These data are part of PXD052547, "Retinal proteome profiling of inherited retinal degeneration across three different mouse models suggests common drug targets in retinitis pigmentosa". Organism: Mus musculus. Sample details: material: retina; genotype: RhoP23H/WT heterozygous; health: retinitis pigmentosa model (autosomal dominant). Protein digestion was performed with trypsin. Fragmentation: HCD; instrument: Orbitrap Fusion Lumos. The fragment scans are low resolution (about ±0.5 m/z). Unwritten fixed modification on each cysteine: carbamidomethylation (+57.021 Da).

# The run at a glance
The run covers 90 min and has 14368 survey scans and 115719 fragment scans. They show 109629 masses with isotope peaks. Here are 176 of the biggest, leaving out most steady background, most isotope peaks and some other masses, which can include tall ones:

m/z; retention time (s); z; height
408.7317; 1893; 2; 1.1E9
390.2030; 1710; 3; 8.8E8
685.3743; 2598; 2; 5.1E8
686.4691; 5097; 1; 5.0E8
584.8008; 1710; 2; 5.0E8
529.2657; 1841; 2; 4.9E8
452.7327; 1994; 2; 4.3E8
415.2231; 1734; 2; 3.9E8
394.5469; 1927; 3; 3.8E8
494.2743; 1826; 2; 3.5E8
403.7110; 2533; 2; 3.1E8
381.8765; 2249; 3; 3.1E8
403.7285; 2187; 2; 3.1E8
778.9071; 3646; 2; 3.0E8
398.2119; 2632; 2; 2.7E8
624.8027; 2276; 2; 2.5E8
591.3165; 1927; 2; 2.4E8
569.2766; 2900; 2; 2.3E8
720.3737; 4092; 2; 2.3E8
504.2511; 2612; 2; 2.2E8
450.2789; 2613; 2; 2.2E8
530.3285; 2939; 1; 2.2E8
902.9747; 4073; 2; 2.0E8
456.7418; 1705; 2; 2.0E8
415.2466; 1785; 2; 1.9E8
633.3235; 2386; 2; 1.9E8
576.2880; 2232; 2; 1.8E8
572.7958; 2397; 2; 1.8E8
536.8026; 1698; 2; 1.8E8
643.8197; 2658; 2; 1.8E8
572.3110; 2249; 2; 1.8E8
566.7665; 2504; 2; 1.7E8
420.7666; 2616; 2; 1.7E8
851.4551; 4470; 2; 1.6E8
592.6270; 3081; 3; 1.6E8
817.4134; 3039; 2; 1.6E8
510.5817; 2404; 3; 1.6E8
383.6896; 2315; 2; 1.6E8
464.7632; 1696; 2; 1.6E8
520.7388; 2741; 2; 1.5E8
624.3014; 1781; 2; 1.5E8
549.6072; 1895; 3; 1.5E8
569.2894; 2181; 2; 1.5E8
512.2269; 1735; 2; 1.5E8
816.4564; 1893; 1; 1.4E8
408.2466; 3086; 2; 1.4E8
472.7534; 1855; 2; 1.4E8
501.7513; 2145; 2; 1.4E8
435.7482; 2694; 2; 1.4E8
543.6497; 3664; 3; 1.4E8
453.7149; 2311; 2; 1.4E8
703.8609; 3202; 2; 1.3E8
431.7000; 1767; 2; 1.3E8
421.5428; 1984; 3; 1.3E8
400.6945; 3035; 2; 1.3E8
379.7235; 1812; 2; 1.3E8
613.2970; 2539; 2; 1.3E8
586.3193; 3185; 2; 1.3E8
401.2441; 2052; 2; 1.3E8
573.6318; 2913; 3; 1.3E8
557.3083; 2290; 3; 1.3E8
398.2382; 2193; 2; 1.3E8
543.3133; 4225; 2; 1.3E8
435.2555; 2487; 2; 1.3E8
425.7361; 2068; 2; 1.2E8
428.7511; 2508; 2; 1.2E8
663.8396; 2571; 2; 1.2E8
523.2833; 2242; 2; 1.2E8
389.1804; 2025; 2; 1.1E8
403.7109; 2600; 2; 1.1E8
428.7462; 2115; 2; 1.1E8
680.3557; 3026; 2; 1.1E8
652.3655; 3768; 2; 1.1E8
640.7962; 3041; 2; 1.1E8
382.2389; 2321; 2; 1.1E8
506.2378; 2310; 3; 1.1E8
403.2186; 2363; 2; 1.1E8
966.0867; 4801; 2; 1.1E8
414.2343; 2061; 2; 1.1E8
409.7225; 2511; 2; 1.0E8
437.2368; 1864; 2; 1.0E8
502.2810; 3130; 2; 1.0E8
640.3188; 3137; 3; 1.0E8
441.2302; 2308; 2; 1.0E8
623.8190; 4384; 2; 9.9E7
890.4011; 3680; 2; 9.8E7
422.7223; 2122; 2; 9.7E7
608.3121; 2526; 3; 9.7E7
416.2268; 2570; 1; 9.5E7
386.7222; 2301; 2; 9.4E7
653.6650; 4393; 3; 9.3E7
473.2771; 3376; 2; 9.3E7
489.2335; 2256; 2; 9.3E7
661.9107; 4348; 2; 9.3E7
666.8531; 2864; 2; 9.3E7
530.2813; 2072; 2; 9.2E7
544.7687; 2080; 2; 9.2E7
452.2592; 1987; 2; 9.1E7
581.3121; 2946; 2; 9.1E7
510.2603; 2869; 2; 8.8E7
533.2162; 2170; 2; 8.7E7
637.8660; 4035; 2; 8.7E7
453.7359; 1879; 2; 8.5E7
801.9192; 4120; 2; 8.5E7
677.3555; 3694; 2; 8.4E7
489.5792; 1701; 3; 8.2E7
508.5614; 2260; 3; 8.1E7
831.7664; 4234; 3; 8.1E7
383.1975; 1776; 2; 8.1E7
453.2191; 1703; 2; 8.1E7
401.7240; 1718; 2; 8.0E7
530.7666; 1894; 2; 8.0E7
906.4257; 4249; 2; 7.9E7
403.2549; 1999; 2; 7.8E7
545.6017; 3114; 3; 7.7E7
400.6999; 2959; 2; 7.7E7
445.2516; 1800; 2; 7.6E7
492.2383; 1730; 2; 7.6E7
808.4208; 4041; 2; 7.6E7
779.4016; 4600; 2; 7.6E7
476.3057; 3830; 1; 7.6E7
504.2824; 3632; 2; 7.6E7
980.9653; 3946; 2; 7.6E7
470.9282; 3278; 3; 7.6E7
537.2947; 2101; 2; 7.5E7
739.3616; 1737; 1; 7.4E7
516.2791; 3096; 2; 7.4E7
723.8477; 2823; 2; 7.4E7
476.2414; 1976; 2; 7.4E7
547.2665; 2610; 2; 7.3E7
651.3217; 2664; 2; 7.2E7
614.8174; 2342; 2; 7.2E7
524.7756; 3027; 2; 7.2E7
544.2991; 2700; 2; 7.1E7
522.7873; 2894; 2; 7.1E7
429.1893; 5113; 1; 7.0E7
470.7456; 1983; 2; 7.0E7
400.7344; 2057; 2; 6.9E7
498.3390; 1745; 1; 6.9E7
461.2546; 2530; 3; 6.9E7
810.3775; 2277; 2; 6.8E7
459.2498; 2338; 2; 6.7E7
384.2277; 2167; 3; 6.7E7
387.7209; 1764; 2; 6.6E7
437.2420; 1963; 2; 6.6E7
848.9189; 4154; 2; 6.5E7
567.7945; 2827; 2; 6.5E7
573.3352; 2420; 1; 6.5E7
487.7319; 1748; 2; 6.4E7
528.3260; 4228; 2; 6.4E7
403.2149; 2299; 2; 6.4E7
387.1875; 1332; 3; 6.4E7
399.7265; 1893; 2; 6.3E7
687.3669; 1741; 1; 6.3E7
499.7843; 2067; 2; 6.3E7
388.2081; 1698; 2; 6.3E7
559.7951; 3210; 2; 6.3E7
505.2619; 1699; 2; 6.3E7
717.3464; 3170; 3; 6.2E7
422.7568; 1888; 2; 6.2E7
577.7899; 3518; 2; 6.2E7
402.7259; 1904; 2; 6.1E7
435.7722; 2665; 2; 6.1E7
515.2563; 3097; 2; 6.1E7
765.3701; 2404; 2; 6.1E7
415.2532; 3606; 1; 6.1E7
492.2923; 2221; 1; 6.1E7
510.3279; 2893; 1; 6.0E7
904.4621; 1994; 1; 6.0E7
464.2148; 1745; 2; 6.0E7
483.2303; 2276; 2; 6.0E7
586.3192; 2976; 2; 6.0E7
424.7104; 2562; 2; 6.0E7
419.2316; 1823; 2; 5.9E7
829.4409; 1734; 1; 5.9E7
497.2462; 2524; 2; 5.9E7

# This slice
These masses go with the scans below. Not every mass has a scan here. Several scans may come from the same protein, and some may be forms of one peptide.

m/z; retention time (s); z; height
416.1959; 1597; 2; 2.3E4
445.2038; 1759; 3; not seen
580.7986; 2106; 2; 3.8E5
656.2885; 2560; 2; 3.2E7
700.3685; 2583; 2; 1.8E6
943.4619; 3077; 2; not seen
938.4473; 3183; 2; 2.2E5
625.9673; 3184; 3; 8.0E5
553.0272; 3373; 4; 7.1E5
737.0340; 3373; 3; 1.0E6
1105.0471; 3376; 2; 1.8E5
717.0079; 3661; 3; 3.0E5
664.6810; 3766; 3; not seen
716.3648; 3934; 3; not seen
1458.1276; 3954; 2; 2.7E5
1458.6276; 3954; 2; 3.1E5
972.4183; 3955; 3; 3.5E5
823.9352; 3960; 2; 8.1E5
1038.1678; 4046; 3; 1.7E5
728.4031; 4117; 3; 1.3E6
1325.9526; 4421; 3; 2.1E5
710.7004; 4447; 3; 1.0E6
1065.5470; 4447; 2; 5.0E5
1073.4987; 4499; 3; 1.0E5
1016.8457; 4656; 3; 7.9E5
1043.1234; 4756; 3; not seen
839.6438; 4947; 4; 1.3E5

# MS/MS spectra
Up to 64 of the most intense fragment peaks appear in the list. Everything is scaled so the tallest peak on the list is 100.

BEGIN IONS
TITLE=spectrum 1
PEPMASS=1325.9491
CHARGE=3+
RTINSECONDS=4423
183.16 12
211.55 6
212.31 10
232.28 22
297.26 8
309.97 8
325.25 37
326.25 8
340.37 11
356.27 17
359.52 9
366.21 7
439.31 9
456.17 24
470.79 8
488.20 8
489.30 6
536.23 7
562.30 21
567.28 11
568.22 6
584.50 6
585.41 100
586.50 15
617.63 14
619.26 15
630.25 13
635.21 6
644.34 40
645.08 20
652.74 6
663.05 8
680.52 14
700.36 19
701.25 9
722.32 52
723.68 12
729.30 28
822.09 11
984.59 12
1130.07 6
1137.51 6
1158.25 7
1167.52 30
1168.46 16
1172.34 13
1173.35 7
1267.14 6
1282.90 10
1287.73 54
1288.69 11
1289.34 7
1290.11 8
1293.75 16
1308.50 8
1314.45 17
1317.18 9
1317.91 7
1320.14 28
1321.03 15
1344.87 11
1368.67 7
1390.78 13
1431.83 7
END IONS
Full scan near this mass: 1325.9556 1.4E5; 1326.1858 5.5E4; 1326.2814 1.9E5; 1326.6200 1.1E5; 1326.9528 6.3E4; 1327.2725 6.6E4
Matched peaks:
* 232.28 = y2
* 562.30 = y5
* 617.63 = b6
* 644.34 = y13²⁺
* 722.32 = y6
* 984.59 = y20²⁺
* 1130.07 = y22²⁺
* 1158.25 = b21-H2O²⁺
* 1167.52 = b21²⁺
* 1287.73 = y13
* 1288.69 = y13 13C
* 1293.75 = y25²⁺
* 1320.14 = p-H2O³⁺
* 1390.78 = b13
* 1431.83 = y15
Call: GLVPLHWADDDGNPTEQYPLNPN[Deamidated]GSPGGIAGICSQDGR
Chance of being right: 0.50
Runners-up: GLVPLHWADDDGNPTEQYPLN[Deamidated]PNGSPGGIAGICSQDGR [0.35]
Source protein: Phosphoribosylformylglycinamidine synthase (Pfas, Q5SUR0), if the peptide is right

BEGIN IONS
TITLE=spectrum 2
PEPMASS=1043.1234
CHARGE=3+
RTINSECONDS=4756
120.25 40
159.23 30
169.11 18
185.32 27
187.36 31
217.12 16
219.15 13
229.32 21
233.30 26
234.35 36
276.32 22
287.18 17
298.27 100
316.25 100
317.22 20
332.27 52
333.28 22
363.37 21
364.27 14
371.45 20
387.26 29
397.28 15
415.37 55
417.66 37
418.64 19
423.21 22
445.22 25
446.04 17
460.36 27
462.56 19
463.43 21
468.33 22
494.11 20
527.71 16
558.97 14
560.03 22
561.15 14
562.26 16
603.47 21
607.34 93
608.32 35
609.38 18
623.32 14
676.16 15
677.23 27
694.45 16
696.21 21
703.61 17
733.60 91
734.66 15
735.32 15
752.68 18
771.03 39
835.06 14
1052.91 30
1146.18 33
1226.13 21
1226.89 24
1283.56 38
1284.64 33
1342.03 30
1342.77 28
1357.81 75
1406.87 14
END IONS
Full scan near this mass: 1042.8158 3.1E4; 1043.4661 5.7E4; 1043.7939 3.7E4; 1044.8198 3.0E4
Matched peaks:
* 120.25 = F immonium
* 159.23 = W immonium
* 169.11 = b2-H2O
* 187.36 = b2
* 234.35 = y2
* 298.27 = b3-H2O
* 316.25 = b3
* 363.37 = y3
* 397.28 = b4-H2O
* 415.37 = b4
* 562.26 = b5
* 607.34 = y5
* 608.32 = y5 13C
* 677.23 = b6
* 1052.91 = y18²⁺ or b18-H2O²⁺
* 1146.18 = y19²⁺
* 1226.13 = y20²⁺
* 1283.56 = y21²⁺
* 1406.87 = y23²⁺
Call: VSEVFDCWFESGSMPYAQ[Deamidated]VHYPFESK
Chance of being right: 0.60
Runners-up: nothing close
Source protein: Isoleucine--tRNA ligase, cytoplasmic (Iars1, Q8BU30), if the peptide is right

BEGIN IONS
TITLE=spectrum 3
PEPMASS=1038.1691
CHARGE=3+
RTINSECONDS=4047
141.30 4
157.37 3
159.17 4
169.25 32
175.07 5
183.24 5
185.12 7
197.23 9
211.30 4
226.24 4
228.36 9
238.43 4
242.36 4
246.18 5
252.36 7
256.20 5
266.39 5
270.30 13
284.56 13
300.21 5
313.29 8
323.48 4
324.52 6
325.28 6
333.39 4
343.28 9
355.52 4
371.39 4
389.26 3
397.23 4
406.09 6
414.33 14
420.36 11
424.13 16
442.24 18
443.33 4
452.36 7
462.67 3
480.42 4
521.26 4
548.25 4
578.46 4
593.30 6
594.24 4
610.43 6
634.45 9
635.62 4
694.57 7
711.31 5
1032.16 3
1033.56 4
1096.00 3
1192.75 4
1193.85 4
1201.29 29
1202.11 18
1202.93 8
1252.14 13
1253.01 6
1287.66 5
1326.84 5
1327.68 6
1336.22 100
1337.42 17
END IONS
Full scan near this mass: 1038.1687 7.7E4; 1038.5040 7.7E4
Matched peaks:
* 246.18 = b3
* 270.30 = b6²⁺
* 333.39 = y2
* 343.28 = b4
* 414.33 = a5
* 420.36 = y3
* 442.24 = b5
* 443.33 = b5 13C
* 610.43 = b7
* 634.45 = y5
* 635.62 = y5 13C
* 711.31 = b8
* 1252.14 = y21²⁺
* 1287.66 = y22²⁺
* 1336.22 = y23²⁺
Call: ASSPVPATPILQLEECCTHN[Deamidated]NSATLSWK
Chance of being right: 0.25
Runners-up: ASSPVPATPILQLEECCTHNN[Deamidated]SATLSWK [0.25]; ASSPVPATPILQ[Deamidated]LEECCTHNNSATLSWK [0.20]; ASSPVPATPILQLEECCTHNNSATLSWK at M+1 [0.05]
Source protein: E3 ubiquitin-protein ligase TRIM9 (Trim9, Q8C7M3), if the peptide is right

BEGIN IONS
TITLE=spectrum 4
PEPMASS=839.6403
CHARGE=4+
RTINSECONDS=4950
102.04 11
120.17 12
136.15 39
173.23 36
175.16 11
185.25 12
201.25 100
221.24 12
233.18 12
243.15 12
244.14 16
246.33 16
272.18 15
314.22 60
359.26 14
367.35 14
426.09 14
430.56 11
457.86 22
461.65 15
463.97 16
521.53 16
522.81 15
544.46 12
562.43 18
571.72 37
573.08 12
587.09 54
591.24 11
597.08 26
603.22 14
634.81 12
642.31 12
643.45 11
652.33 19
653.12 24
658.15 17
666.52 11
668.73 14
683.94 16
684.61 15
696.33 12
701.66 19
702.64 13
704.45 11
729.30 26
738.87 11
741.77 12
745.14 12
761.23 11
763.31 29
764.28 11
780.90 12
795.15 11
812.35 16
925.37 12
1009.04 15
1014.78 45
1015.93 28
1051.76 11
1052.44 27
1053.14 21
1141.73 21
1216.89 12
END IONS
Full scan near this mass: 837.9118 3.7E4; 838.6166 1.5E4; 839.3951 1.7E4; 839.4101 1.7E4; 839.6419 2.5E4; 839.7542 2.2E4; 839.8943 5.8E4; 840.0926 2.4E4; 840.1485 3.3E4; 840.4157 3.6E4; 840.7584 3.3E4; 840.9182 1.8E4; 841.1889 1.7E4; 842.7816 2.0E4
Matched peaks:
* 120.17 = F immonium
* 136.15 = Y immonium
* 173.23 = a2
* 201.25 = b2
* 314.22 = b3
* 367.35 = y3
* 562.43 = b5 or b10²⁺
* 571.72 = y10²⁺
* 696.33 = b18³⁺
* 812.35 = y7
* 925.37 = y8
* 1014.78 = y26³⁺
* 1051.76 = b27³⁺ or y18-H2O²⁺
* 1141.73 = y10
Call: AELFTQSCADLDKWLHGLESQ[Deamidated]IQSDDYGK
Chance of being right: 0.55
Runners-up: AELFTQ[Deamidated]SCADLDKWLHGLESQIQSDDYGK [0.20]; AELFTQSCADLDKWLHGLESQIQSDDYGK at M+1 [0.15]
Source protein: Spectrin beta chain, non-erythrocytic 1 (Sptbn1, Q62261)

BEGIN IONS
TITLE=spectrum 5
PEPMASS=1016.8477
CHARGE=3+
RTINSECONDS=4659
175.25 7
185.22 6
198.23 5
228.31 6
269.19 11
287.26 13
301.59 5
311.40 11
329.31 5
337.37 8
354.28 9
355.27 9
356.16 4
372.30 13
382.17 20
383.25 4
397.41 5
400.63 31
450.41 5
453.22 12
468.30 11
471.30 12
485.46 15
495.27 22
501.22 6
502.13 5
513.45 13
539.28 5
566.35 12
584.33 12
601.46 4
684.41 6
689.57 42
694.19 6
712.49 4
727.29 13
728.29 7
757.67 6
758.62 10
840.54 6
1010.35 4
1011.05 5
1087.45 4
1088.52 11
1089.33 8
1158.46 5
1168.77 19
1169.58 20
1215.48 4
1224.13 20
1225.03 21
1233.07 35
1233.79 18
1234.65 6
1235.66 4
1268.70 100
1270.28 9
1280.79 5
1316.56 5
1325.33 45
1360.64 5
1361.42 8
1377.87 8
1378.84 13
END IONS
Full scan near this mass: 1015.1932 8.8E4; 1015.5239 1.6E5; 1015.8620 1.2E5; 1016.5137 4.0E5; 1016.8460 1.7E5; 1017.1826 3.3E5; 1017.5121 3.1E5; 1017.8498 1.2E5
Matched peaks:
* 175.25 = y1
* 228.31 = b3
* 329.31 = b4
* 372.30 = a5
* 382.17 = b5-H2O
* 383.25 = b5-H2O 13C
* 485.46 = a6
* 495.27 = b6-H2O
* 501.22 = y4
* 513.45 = b6
* 566.35 = b7-H2O
* 584.33 = b7
* 684.41 = a8
* 689.57 = y12²⁺
* 712.49 = b8
* 727.29 = y6
* 728.29 = y6 13C
* 840.54 = y7
* 1011.05 = p-H2O³⁺
* 1088.52 = b11-H2O
* 1224.13 = y21-H2O²⁺
* 1233.07 = y21²⁺
* 1268.70 = y22²⁺
* 1280.79 = y11
* 1325.33 = y23²⁺
* 1377.87 = y12
Call: LGGTALAQCFSQ[Deamidated]LGEHPPDLDLPENLVR
Chance of being right: 0.50
Runners-up: LGGTALAQCFSQLGEHPPDLDLPENLVR at M+1 [0.25]; LGGTALAQ[Deamidated]CFSQLGEHPPDLDLPENLVR [0.15]
Source protein: Phosphoribosylformylglycinamidine synthase (Pfas, Q5SUR0)

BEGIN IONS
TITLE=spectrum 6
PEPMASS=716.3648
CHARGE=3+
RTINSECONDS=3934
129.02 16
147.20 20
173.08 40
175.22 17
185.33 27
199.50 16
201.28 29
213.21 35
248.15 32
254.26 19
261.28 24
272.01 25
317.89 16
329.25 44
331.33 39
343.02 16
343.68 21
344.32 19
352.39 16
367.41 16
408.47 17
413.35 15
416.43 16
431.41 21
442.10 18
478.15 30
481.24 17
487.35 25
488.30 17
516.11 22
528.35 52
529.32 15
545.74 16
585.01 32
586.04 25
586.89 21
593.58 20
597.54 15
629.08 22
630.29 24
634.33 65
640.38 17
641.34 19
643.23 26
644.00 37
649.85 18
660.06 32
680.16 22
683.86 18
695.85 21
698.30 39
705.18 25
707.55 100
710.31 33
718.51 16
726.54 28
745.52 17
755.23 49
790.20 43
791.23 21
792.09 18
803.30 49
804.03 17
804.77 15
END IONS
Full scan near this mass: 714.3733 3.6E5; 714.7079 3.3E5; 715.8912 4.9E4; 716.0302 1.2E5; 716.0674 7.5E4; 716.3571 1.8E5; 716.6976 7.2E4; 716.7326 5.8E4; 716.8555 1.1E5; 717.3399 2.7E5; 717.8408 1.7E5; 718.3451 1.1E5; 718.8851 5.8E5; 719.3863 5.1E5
Matched peaks:
* 175.22 = y1
* 213.21 = b2
* 317.89 = y5²⁺
* 367.41 = y6²⁺
* 416.43 = y3
* 431.41 = y8²⁺
* 487.35 = y4
* 634.33 = y5
* 640.38 = b6-H2O
* 641.34 = b6-NH3
* 707.55 = b14²⁺
* 710.31 = p-H2O³⁺
* 790.20 = y7
* 791.23 = y7 13C
Call: VIESTQDLGNDLAGVM[Oxidation]ALQR at M+1
Chance of being right: 0.85
Runners-up: nothing close
Source protein: Spectrin beta chain, non-erythrocytic 1 (Sptbn1, Q62261)

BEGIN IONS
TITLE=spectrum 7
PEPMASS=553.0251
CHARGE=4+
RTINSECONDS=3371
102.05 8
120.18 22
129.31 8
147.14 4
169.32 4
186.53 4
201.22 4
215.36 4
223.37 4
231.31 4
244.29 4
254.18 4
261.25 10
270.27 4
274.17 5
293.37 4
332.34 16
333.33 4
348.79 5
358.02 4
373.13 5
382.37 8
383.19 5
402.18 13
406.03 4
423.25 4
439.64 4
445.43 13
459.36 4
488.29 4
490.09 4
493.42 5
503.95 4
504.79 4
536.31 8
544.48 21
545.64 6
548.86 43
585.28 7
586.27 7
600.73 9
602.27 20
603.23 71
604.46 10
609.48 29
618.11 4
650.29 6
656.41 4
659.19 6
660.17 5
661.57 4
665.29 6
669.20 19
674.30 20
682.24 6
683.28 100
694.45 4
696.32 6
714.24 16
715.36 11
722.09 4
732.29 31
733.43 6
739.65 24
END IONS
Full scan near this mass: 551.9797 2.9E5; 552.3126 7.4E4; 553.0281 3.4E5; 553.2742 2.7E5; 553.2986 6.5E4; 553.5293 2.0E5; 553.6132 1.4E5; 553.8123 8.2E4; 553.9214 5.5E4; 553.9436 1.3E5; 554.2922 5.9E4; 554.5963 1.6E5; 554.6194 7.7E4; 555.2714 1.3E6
Matched peaks:
* 120.18 = F immonium
* 147.14 = y1
* 261.25 = y2
* 332.34 = y3
* 373.13 = b3
* 445.43 = y4
* 488.29 = b4
* 548.86 = p-H2O⁴⁺
* 603.23 = y6
* 609.48 = b10²⁺
* 683.28 = b11²⁺
* 732.29 = y7
* 733.43 = y7 13C
* 739.65 = b12²⁺
Call: KEDDKLTEEEFIEGTLANK
Chance of being right: 0.99
Runners-up: nothing close
Source protein: Recoverin (Rcvrn, P34057)

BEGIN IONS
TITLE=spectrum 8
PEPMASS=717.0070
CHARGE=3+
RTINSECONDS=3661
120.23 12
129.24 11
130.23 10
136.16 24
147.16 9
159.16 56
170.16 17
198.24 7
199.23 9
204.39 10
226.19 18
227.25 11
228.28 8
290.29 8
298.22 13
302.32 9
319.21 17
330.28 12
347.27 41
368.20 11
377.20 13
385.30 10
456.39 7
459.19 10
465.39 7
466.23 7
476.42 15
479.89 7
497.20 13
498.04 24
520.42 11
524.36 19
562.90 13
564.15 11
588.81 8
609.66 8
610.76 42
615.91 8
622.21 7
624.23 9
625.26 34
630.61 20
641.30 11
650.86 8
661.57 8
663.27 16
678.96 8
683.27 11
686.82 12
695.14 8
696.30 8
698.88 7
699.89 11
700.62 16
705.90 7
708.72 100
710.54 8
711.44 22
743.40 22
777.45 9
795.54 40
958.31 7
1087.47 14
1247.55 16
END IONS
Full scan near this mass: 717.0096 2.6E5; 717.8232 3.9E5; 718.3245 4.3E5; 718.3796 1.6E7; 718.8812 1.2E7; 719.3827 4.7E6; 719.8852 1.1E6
Matched peaks:
* 120.23 = F immonium
* 136.16 = Y immonium
* 159.16 = W immonium
* 199.23 = b2
* 298.22 = b3
* 456.39 = a4
* 465.39 = b8²⁺
* 466.23 = b4-H2O
* 479.89 = y12³⁺
* 520.42 = b9-H2O²⁺
* 610.76 = y10²⁺
* 661.57 = y11²⁺
* 711.44 = p-H2O³⁺
* 743.40 = y6
Call: TPVWNDDTQSYVLNFHGR
Chance of being right: 0.90
Runners-up: nothing close
Source protein: Tubby protein (Tub, P50586)

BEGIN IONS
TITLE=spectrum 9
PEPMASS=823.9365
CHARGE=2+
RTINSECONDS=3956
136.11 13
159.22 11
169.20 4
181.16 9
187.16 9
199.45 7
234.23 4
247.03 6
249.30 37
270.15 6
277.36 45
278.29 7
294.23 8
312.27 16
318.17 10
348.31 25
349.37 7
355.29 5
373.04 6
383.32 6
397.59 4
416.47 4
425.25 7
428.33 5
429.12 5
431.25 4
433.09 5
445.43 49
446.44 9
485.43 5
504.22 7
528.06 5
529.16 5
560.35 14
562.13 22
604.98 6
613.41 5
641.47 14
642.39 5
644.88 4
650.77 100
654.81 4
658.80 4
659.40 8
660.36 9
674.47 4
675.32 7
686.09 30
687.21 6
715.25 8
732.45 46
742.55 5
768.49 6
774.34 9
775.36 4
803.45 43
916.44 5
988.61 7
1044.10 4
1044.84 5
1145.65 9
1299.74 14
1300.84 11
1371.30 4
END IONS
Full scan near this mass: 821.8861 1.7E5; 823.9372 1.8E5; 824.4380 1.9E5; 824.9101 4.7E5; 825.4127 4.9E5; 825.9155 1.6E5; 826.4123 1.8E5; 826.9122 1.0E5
Matched peaks:
* 234.23 = y2
* 249.30 = a2
* 277.36 = b2
* 348.31 = y3 or b3
* 445.43 = y4 or b4
* 560.35 = y5
* 641.47 = b6-H2O
* 650.77 = y12²⁺
* 686.09 = y13²⁺
* 742.55 = y14²⁺
* 774.34 = y7
* 775.36 = y7 13C
* 1299.74 = y12 or b12
Call: YLAPTILTDVDPNSK
Chance of being right: 0.95
Runners-up: nothing close
Source protein: Aldehyde dehydrogenase family 3 member A2 (Aldh3a2, P47740)

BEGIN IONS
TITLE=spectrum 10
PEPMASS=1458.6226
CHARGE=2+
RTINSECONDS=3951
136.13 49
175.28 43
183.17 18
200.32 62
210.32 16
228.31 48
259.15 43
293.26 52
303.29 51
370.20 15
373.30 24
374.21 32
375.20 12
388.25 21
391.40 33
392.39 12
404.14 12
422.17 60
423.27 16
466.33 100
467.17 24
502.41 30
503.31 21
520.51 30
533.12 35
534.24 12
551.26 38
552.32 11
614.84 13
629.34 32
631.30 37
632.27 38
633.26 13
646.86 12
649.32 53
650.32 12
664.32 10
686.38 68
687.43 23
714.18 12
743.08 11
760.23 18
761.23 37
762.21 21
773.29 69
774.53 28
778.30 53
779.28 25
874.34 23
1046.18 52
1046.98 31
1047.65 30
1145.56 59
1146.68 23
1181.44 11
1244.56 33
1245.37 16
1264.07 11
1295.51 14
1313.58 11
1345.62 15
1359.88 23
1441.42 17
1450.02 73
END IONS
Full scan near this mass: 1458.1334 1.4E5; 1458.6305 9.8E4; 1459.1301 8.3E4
Matched peaks:
* 136.13 = Y immonium
* 175.28 = y1
* 200.32 = a2
* 210.32 = b2-H2O
* 228.31 = b2
* 303.29 = y2
* 373.30 = b3-H2O
* 374.21 = b3-NH3
* 391.40 = b3
* 392.39 = b3 13C
* 466.33 = y3
* 467.17 = y3 13C
* 502.41 = b4-H2O
* 520.51 = b4
* 629.34 = y4
* 631.30 = b5-H2O
* 632.27 = b5-NH3
* 633.26 = b5-NH3 13C
* 649.32 = b5
* 650.32 = b5 13C
* 686.38 = y5
* 687.43 = y5 13C
* 760.23 = b6-H2O
* 773.29 = y6
* 778.30 = b6
* 779.28 = b6 13C
* 874.34 = y7
* 1145.56 = y10
* 1146.68 = y10 13C
* 1181.44 = b10-H2O
* 1244.56 = y11
* 1245.37 = y11 13C
* 1295.51 = b11-NH3
* 1359.88 = y12
* 1441.42 = b12
* 1450.02 = p-NH3²⁺
Call: QVYEEEYGSNLEDDVVGDTSGYYQR at M+1
Chance of being right: 0.40
Runners-up: QVYEEEYGSN[Deamidated]LEDDVVGDTSGYYQR [0.35]
Source protein: Annexin A5 (Anxa5, P48036), if the peptide is right

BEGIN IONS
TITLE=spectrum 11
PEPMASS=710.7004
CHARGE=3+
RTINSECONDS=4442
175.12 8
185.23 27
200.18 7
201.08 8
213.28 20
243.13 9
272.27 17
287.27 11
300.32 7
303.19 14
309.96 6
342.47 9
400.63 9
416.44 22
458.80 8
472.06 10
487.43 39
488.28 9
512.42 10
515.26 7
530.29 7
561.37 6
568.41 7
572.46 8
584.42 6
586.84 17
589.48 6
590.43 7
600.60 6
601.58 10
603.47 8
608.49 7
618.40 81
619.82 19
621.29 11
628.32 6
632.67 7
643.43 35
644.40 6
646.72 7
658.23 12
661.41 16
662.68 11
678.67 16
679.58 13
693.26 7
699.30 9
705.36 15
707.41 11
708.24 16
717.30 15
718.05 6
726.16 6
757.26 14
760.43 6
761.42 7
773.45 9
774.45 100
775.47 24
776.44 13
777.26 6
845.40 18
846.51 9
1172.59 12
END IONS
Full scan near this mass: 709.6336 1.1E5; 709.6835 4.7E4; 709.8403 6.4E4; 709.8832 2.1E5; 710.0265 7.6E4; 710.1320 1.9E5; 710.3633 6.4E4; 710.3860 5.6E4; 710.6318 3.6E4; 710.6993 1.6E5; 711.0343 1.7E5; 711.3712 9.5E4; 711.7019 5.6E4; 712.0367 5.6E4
Matched peaks:
* 175.12 = y1
* 185.23 = a2
* 213.28 = b2
* 303.19 = y2
* 309.96 = y5²⁺
* 416.44 = y3
* 487.43 = y4
* 488.28 = y4 13C
* 512.42 = b5-H2O
* 530.29 = b5
* 586.84 = b11²⁺
* 618.40 = y5
* 643.43 = b12²⁺
* 658.23 = b6
* 707.41 = b14²⁺
* 717.30 = y6
* 757.26 = b15²⁺
* 773.45 = b7
* 774.45 = y7
* 775.47 = y7 13C
* 845.40 = y8
* 846.51 = y8 13C
* 1172.59 = b11
Call: VIESTQDLGNDLAGVMALQR
Chance of being right: 0.99
Runners-up: nothing close
Source protein: Spectrin beta chain, non-erythrocytic 1 (Sptbn1, Q62261)

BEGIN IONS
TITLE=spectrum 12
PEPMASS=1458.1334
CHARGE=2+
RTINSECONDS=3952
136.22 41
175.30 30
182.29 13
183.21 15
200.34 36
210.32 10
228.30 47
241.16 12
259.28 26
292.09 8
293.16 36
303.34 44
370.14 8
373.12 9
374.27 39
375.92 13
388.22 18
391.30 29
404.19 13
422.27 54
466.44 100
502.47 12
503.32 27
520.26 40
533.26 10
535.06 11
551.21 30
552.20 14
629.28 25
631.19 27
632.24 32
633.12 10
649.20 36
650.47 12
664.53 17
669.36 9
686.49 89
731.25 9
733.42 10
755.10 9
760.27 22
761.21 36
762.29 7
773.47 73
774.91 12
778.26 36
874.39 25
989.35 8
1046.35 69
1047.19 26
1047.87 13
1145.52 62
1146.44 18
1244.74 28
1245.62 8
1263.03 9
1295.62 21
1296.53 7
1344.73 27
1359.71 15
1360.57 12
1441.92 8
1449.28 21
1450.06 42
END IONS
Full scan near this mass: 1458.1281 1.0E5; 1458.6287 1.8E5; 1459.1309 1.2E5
Matched peaks:
* 136.22 = Y immonium
* 175.30 = y1
* 200.34 = a2
* 210.32 = b2-H2O
* 228.30 = b2
* 303.34 = y2
* 373.12 = b3-H2O
* 374.27 = b3-NH3
* 391.30 = b3
* 466.44 = y3
* 502.47 = b4-H2O
* 503.32 = b4-NH3
* 520.26 = b4
* 629.28 = y4
* 631.19 = b5-H2O
* 632.24 = b5-NH3
* 633.12 = b5-NH3 13C
* 649.20 = b5
* 669.36 = y5-NH3
* 686.49 = y5
* 760.27 = b6-H2O
* 773.47 = y6
* 778.26 = b6
* 874.39 = y7
* 989.35 = y8
* 1046.35 = y9
* 1047.19 = y9 13C
* 1145.52 = y10
* 1146.44 = y10 13C
* 1244.74 = y11
* 1245.62 = y11 13C
* 1263.03 = y22²⁺
* 1295.62 = b11-NH3
* 1296.53 = b11-NH3 13C
* 1344.73 = y23²⁺
* 1359.71 = y12
* 1360.57 = y12 13C
* 1441.92 = b12
* 1449.28 = p-H2O²⁺
* 1450.06 = p-NH3²⁺
Call: QVYEEEYGSNLEDDVVGDTSGYYQR
Chance of being right: 0.99
Runners-up: nothing close
Source protein: Annexin A5 (Anxa5, P48036)

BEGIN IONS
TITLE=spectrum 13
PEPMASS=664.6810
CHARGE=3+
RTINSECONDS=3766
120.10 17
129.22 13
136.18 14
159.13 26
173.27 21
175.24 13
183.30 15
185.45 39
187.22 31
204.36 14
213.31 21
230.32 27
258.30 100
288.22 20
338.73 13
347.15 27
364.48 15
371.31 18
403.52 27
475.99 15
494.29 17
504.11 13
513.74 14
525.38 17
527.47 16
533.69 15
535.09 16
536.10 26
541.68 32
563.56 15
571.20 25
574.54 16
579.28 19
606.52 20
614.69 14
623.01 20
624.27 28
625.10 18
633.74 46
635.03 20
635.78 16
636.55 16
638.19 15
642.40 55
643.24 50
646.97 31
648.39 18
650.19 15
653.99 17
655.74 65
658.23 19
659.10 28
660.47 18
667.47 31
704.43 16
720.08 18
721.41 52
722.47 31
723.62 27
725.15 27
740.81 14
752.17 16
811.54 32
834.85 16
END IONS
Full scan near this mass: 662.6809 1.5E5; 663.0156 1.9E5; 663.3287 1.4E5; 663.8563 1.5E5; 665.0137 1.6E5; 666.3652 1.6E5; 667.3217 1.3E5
Matched peaks:
* 159.13 = W immonium
* 175.24 = y1
* 258.30 = b2
* 371.31 = b3
* 525.38 = y4
* 541.68 = y9²⁺ or y14³⁺
* 624.27 = y5
* 811.54 = y14²⁺
Call: AWIPSENIQDITVNVHR
Chance of being right: 0.45
Runners-up: nothing close
Source protein: Zinc finger MYND domain-containing protein 11 (Zmynd11, Q8R5C8), if the peptide is right

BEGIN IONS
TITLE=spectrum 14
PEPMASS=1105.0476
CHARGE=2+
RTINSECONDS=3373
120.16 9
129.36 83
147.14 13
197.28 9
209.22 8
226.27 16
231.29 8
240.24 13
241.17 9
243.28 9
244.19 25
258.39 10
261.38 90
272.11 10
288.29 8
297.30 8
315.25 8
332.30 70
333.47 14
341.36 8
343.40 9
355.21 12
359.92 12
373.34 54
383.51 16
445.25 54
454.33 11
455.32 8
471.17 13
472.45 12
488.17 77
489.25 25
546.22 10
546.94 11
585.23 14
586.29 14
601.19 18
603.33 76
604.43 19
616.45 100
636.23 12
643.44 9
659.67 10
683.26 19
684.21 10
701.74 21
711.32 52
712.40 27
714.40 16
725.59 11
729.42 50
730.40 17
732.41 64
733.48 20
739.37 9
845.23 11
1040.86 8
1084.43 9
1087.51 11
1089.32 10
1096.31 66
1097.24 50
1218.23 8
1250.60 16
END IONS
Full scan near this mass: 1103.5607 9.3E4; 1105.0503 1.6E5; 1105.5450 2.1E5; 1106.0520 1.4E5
The same neutral mass as scan 7, at another charge and at about the same time. The peaks in common include scan 7's b3, b4, y1, y2, y3, y4, y6 and y7.
Matched peaks:
* 120.16 = F immonium
* 147.14 = y1
* 240.24 = b2-H2O
* 243.28 = y2-H2O
* 244.19 = y2-NH3
* 258.39 = b2
* 261.38 = y2
* 315.25 = y3-NH3
* 332.30 = y3
* 355.21 = b3-H2O
* 373.34 = b3
* 445.25 = y4
* 471.17 = b4-NH3
* 488.17 = b4
* 489.25 = b4 13C
* 546.22 = y5
* 603.33 = y6
* 604.43 = y6 13C
* 616.45 = b5
* 711.32 = b6-H2O
* 714.40 = y7-H2O
* 729.42 = b6
* 730.40 = b6 13C
* 732.41 = y7
* 733.48 = y7 13C
* 1096.31 = p-H2O²⁺
* 1250.60 = y11
Call: KEDDKLTEEEFIEGTLANK
Chance of being right: 0.99
Runners-up: nothing close
Source protein: Recoverin (Rcvrn, P34057)

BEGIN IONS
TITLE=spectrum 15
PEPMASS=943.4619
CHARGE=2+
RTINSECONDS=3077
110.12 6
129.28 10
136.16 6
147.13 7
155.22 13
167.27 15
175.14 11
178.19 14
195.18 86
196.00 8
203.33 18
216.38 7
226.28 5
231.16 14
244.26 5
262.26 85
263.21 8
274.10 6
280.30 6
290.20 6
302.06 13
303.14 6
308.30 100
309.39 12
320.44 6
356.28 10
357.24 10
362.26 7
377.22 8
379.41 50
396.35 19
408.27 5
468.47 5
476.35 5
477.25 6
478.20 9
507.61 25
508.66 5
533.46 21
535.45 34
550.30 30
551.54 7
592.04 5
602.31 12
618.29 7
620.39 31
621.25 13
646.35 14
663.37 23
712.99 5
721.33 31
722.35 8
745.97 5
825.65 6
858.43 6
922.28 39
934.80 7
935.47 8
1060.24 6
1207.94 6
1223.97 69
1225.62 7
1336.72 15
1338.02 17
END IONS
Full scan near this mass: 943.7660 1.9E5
Matched peaks:
* 110.12 = H immonium
* 136.16 = Y immonium
* 167.27 = a2
* 175.14 = y1
* 178.19 = b2-NH3
* 195.18 = b2
* 244.26 = y2-H2O
* 262.26 = y2
* 280.30 = a3
* 290.20 = b3-H2O
* 308.30 = b3
* 377.22 = y3
* 379.41 = b4
* 478.20 = y4
* 533.46 = b5-NH3
* 535.45 = y5
* 550.30 = b5
* 646.35 = b6-NH3
* 663.37 = b6
* 721.33 = y6
* 722.35 = y6 13C
* 858.43 = y7
* 934.80 = p-H2O²⁺
* 1223.97 = y10
* 1336.72 = y11
Call: GHLAK[Carbamyl]IYAMHWGTDSR
Chance of being right: 0.90
Runners-up: nothing close
Source protein: Guanine nucleotide-binding protein G(I)/G(S)/G(T) subunit beta-1 (Gnb1, P62874) (or a close relative)

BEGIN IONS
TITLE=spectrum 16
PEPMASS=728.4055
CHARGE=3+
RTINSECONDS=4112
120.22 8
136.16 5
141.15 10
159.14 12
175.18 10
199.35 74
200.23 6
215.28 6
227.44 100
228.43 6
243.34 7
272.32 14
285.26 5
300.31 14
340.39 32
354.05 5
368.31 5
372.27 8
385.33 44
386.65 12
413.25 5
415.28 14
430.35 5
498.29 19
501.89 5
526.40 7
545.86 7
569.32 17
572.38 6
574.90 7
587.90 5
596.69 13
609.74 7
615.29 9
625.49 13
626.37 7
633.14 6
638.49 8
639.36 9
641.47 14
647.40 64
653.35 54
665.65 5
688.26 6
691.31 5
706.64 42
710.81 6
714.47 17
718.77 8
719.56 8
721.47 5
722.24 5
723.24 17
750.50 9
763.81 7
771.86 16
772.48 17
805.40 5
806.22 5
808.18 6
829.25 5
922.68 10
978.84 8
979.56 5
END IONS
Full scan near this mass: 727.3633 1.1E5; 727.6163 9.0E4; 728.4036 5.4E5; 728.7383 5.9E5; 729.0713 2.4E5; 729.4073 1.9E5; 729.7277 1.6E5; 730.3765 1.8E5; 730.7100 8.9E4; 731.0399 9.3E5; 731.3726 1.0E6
Matched peaks:
* 136.16 = Y immonium
* 159.14 = W immonium
* 175.18 = y1
* 199.35 = a2
* 227.44 = b2
* 340.39 = b3
* 368.31 = y3-NH3
* 385.33 = y3
* 498.29 = y4
* 526.40 = b4
* 545.86 = y9²⁺
* 569.32 = y5
* 596.69 = y10²⁺
* 641.47 = b5
* 653.35 = y16³⁺
* 706.64 = y6
* 771.86 = y13²⁺
* 808.18 = b13²⁺
* 922.68 = y15²⁺
Call: LIIWDSYTTNK[Carbamyl]VHAIPLR
Chance of being right: 0.80
Runners-up: nothing close
Source protein: Guanine nucleotide-binding protein G(I)/G(S)/G(T) subunit beta-1 (Gnb1, P62874) (or a close relative), if the peptide is right

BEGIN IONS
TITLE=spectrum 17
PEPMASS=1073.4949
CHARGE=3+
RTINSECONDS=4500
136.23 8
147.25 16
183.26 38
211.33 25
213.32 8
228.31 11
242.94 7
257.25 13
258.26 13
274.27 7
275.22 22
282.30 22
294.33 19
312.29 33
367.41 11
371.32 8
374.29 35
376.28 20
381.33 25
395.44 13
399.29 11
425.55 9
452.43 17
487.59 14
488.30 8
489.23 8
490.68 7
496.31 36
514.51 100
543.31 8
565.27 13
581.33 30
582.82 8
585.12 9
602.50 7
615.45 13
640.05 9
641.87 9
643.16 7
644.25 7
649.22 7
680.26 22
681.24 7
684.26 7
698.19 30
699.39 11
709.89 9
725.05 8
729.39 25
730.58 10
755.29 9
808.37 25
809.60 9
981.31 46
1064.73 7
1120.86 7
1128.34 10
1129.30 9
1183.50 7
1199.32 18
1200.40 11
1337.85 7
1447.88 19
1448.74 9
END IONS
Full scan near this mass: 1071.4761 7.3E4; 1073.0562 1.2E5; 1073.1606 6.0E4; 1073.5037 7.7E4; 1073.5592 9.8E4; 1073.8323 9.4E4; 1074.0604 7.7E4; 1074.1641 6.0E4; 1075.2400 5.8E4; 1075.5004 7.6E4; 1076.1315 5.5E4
Matched peaks:
* 147.25 = y1
* 257.25 = y2-H2O
* 258.26 = y2-NH3
* 275.22 = y2
* 374.29 = y3
* 487.59 = y4
* 565.27 = b9²⁺ or y10²⁺
* 615.45 = y5
* 729.39 = y6
* 730.58 = y6 13C
* 755.29 = b6
* 981.31 = b16²⁺
* 1183.50 = b10-NH3
Call: YMN[Deamidated]CGQTCIAPDYILCEASLQNQIVQK
Chance of being right: 0.40
Runners-up: YMNCGQ[Deamidated]TCIAPDYILCEASLQNQIVQK [0.30]; YMNCGQTCIAPDYILCEASLQ[Deamidated]NQIVQK [0.10]
Source protein: Aldehyde dehydrogenase family 3 member A2 (Aldh3a2, P47740), if the peptide is right

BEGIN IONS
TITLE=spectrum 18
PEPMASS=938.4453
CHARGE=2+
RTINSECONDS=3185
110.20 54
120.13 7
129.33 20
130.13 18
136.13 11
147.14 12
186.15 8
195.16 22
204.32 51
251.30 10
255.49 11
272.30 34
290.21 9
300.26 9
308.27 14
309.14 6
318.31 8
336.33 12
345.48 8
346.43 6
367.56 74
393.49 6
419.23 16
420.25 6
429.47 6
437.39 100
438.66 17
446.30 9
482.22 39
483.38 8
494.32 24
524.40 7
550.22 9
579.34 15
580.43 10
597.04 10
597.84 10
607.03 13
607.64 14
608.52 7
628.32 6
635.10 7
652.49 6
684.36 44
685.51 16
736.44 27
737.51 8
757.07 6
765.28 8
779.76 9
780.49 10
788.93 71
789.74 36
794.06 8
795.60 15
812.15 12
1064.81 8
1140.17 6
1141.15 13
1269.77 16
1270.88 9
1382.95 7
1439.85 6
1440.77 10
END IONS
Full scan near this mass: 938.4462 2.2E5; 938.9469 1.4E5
Matched peaks:
* 110.20 = H immonium
* 136.13 = Y immonium
* 147.14 = y1
* 186.15 = y2-H2O
* 204.32 = y2
* 272.30 = a2
* 300.26 = b2
* 367.56 = y3
* 419.23 = b3-H2O
* 420.25 = b3-H2O 13C
* 437.39 = b3
* 482.22 = y4
* 483.38 = y4 13C
* 494.32 = b4
* 579.34 = a5 or y5-H2O
* 597.04 = b10²⁺ or y5
* 607.64 = b5
* 608.52 = b5 13C
* 684.36 = y6
* 685.51 = y6 13C
* 736.44 = b6
* 737.51 = b6 13C
* 788.93 = y14²⁺
* 795.60 = a7
* 1064.81 = b9
* 1269.77 = y11
* 1270.88 = y11 13C
* 1382.95 = y12
* 1439.85 = y13
Call: WLHGLESQIQSDDYGK
Chance of being right: 0.99
Runners-up: nothing close
Source protein: Spectrin beta chain, non-erythrocytic 1 (Sptbn1, Q62261)

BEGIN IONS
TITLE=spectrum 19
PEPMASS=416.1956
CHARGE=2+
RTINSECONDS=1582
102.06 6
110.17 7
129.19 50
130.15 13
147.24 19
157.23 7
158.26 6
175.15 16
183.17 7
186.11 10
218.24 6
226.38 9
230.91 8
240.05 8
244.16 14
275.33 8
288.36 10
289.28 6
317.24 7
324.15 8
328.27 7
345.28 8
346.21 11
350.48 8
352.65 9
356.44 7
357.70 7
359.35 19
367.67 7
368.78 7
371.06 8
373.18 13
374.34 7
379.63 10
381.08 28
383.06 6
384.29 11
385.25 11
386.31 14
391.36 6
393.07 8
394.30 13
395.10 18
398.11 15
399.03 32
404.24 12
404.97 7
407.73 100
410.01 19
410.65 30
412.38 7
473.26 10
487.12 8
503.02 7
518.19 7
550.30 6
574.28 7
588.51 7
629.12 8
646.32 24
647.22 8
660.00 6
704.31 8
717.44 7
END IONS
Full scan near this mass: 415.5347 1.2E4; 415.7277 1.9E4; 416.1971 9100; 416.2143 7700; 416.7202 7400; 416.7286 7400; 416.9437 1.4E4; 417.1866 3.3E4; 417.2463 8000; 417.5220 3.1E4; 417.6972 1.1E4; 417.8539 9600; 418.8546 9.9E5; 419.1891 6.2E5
Matched peaks:
* 129.19 = y1-H2O
* 147.24 = y1
* 244.16 = y2
* 359.35 = y3
* 386.31 = b3
* 473.26 = b4
Call: QEQSDPK
Chance of being right: 0.98
Runners-up: nothing close
Source protein: Protein PRRC2A (Prrc2a, Q7TSC1)

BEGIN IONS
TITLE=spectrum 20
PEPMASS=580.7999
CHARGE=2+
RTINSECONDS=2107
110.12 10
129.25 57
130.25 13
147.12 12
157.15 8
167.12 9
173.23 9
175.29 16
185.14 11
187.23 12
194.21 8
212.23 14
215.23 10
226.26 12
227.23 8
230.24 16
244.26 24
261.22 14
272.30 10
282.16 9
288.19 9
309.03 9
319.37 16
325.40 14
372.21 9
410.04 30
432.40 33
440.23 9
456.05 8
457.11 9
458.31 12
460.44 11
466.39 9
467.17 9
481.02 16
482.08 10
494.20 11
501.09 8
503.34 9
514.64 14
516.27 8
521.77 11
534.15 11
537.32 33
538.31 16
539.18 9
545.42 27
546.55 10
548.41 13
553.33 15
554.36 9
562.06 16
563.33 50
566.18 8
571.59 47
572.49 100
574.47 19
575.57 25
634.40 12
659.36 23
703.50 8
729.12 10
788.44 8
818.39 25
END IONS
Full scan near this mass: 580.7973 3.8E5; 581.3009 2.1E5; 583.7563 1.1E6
Matched peaks:
* 175.29 = y1
* 215.23 = y2-NH3
* 226.26 = b2-H2O
* 244.26 = b2
* 319.37 = y3
* 432.40 = y4
* 545.42 = y5
* 546.55 = y5 13C
* 571.59 = p-H2O²⁺
* 659.36 = y6
* 788.44 = y7
Call: KDEENILSGR
Chance of being right: 0.99
Runners-up: nothing close
Source protein: GPALPP motifs-containing protein 1 (Gpalpp1, Q69ZC8)

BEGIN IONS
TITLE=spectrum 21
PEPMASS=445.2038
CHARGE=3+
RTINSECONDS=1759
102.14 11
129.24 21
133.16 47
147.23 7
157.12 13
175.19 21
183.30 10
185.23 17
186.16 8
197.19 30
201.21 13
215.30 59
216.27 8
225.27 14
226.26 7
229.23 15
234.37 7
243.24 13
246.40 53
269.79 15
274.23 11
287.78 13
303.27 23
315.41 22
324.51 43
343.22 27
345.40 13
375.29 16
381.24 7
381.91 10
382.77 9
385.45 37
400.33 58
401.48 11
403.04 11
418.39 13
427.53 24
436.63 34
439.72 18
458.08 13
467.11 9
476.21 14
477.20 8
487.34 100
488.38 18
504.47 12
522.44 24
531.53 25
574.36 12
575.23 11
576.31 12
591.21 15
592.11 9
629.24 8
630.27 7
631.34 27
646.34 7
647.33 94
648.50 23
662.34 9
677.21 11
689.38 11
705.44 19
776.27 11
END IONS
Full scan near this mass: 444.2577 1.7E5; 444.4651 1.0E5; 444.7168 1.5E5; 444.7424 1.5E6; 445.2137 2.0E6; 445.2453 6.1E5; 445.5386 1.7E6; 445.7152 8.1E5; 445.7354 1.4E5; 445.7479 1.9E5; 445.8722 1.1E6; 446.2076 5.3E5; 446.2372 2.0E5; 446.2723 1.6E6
Matched peaks:
* 175.19 = y1
* 201.21 = b2
* 229.23 = y2-NH3
* 246.40 = y2
* 303.27 = y3
* 418.39 = y4
* 576.31 = y6
Call: AEEQRSGSADGAR
Chance of being right: 0.25
Runners-up: TGSGGGSSGGGGAGPGGR at M+1 [0.05]

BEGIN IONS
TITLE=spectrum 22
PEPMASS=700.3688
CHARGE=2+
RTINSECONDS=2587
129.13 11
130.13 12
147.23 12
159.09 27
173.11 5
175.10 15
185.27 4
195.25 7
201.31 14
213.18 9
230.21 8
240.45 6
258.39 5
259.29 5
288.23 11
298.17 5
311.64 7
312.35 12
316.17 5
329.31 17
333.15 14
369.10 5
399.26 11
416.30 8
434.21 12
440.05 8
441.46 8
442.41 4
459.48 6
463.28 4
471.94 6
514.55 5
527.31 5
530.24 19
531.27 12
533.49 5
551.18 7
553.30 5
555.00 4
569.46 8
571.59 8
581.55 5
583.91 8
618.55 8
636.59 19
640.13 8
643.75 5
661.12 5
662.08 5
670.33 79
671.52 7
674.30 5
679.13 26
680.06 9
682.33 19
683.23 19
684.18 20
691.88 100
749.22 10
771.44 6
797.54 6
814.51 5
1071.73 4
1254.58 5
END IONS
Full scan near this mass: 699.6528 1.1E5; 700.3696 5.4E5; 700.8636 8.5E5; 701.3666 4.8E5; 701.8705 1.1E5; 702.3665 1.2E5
Matched peaks:
* 175.10 = y1
* 230.21 = a2
* 288.23 = y2
* 329.31 = b3
* 399.26 = y3-NH3
* 416.30 = y3
* 471.94 = y7²⁺
* 530.24 = y4
* 636.59 = y10²⁺
* 682.33 = b6-NH3
* 797.54 = y6-NH3
* 814.51 = y6
* 1071.73 = y8
* 1254.58 = y10-NH3
Call: QEAEQLK[Carbamyl]NQIR
Chance of being right: 0.90
Runners-up: nothing close
Source protein: Guanine nucleotide-binding protein G(I)/G(S)/G(T) subunit beta-1 (Gnb1, P62874)

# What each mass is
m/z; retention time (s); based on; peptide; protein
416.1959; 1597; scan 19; QEQSDPK; Prrc2a
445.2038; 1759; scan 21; AEEQRSGSADGAR (only a guess); -
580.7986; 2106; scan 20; KDEENILSGR; Gpalpp1
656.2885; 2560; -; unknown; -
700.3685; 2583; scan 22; QEAEQLK[Carbamyl]NQIR; Gnb1
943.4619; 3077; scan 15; GHLAK[Carbamyl]IYAMHWGTDSR; Gnb1 (or a close relative)
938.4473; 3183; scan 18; WLHGLESQIQSDDYGK; Sptbn1
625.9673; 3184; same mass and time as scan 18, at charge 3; WLHGLESQIQSDDYGK; Sptbn1
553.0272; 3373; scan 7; KEDDKLTEEEFIEGTLANK; Rcvrn
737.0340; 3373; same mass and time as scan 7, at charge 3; KEDDKLTEEEFIEGTLANK; Rcvrn
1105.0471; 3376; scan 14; KEDDKLTEEEFIEGTLANK; Rcvrn
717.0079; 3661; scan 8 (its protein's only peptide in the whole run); TPVWNDDTQSYVLNFHGR; Tub (rests on one peptide)
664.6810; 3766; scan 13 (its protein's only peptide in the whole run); AWIPSENIQDITVNVHR (only a guess); Zmynd11, if the peptide is right (rests on one peptide)
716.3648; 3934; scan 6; VIESTQDLGNDLAGVM[Oxidation]ALQR at M+1; Sptbn1
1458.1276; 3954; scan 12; QVYEEEYGSNLEDDVVGDTSGYYQR; Anxa5
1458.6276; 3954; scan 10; QVYEEEYGSNLEDDVVGDTSGYYQR at M+1 (only a guess); Anxa5, if the peptide is right
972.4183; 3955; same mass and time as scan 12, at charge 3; QVYEEEYGSNLEDDVVGDTSGYYQR; Anxa5
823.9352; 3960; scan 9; YLAPTILTDVDPNSK; Aldh3a2
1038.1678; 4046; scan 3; ASSPVPATPILQLEECCTHN[Deamidated]NSATLSWK (only a guess); Trim9, if the peptide is right
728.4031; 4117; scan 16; LIIWDSYTTNK[Carbamyl]VHAIPLR (uncertain); Gnb1 (or a close relative), if the peptide is right
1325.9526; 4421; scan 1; GLVPLHWADDDGNPTEQYPLNPN[Deamidated]GSPGGIAGICSQDGR (only a guess); Pfas, if the peptide is right
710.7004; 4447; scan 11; VIESTQDLGNDLAGVMALQR; Sptbn1
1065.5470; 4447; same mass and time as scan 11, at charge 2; VIESTQDLGNDLAGVMALQR; Sptbn1
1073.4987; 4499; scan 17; YMN[Deamidated]CGQTCIAPDYILCEASLQNQIVQK (only a guess); Aldh3a2, if the peptide is right
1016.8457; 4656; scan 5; LGGTALAQCFSQ[Deamidated]LGEHPPDLDLPENLVR (modification uncertain); Pfas
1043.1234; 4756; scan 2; VSEVFDCWFESGSMPYAQ[Deamidated]VHYPFESK (uncertain); Iars1, if the peptide is right
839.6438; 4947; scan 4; AELFTQSCADLDKWLHGLESQ[Deamidated]IQSDDYGK (modification uncertain); Sptbn1

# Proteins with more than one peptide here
- Scans 4, 6, 11 and 18: 3 peptides of Spectrin beta chain, non-erythrocytic 1 (Sptbn1, Q62261). These scans cover residues 977-996 and 1382-1410 of its 2363 residues.
- Scans 15 and 22: 2 peptides of Guanine nucleotide-binding protein G(I)/G(S)/G(T) subunit beta-1 (Gnb1, P62874). These scans cover residues 9-19 and 53-68 of its 340 residues. 1 of the peptides could also come from a close relative. Scan 16 may belong here too.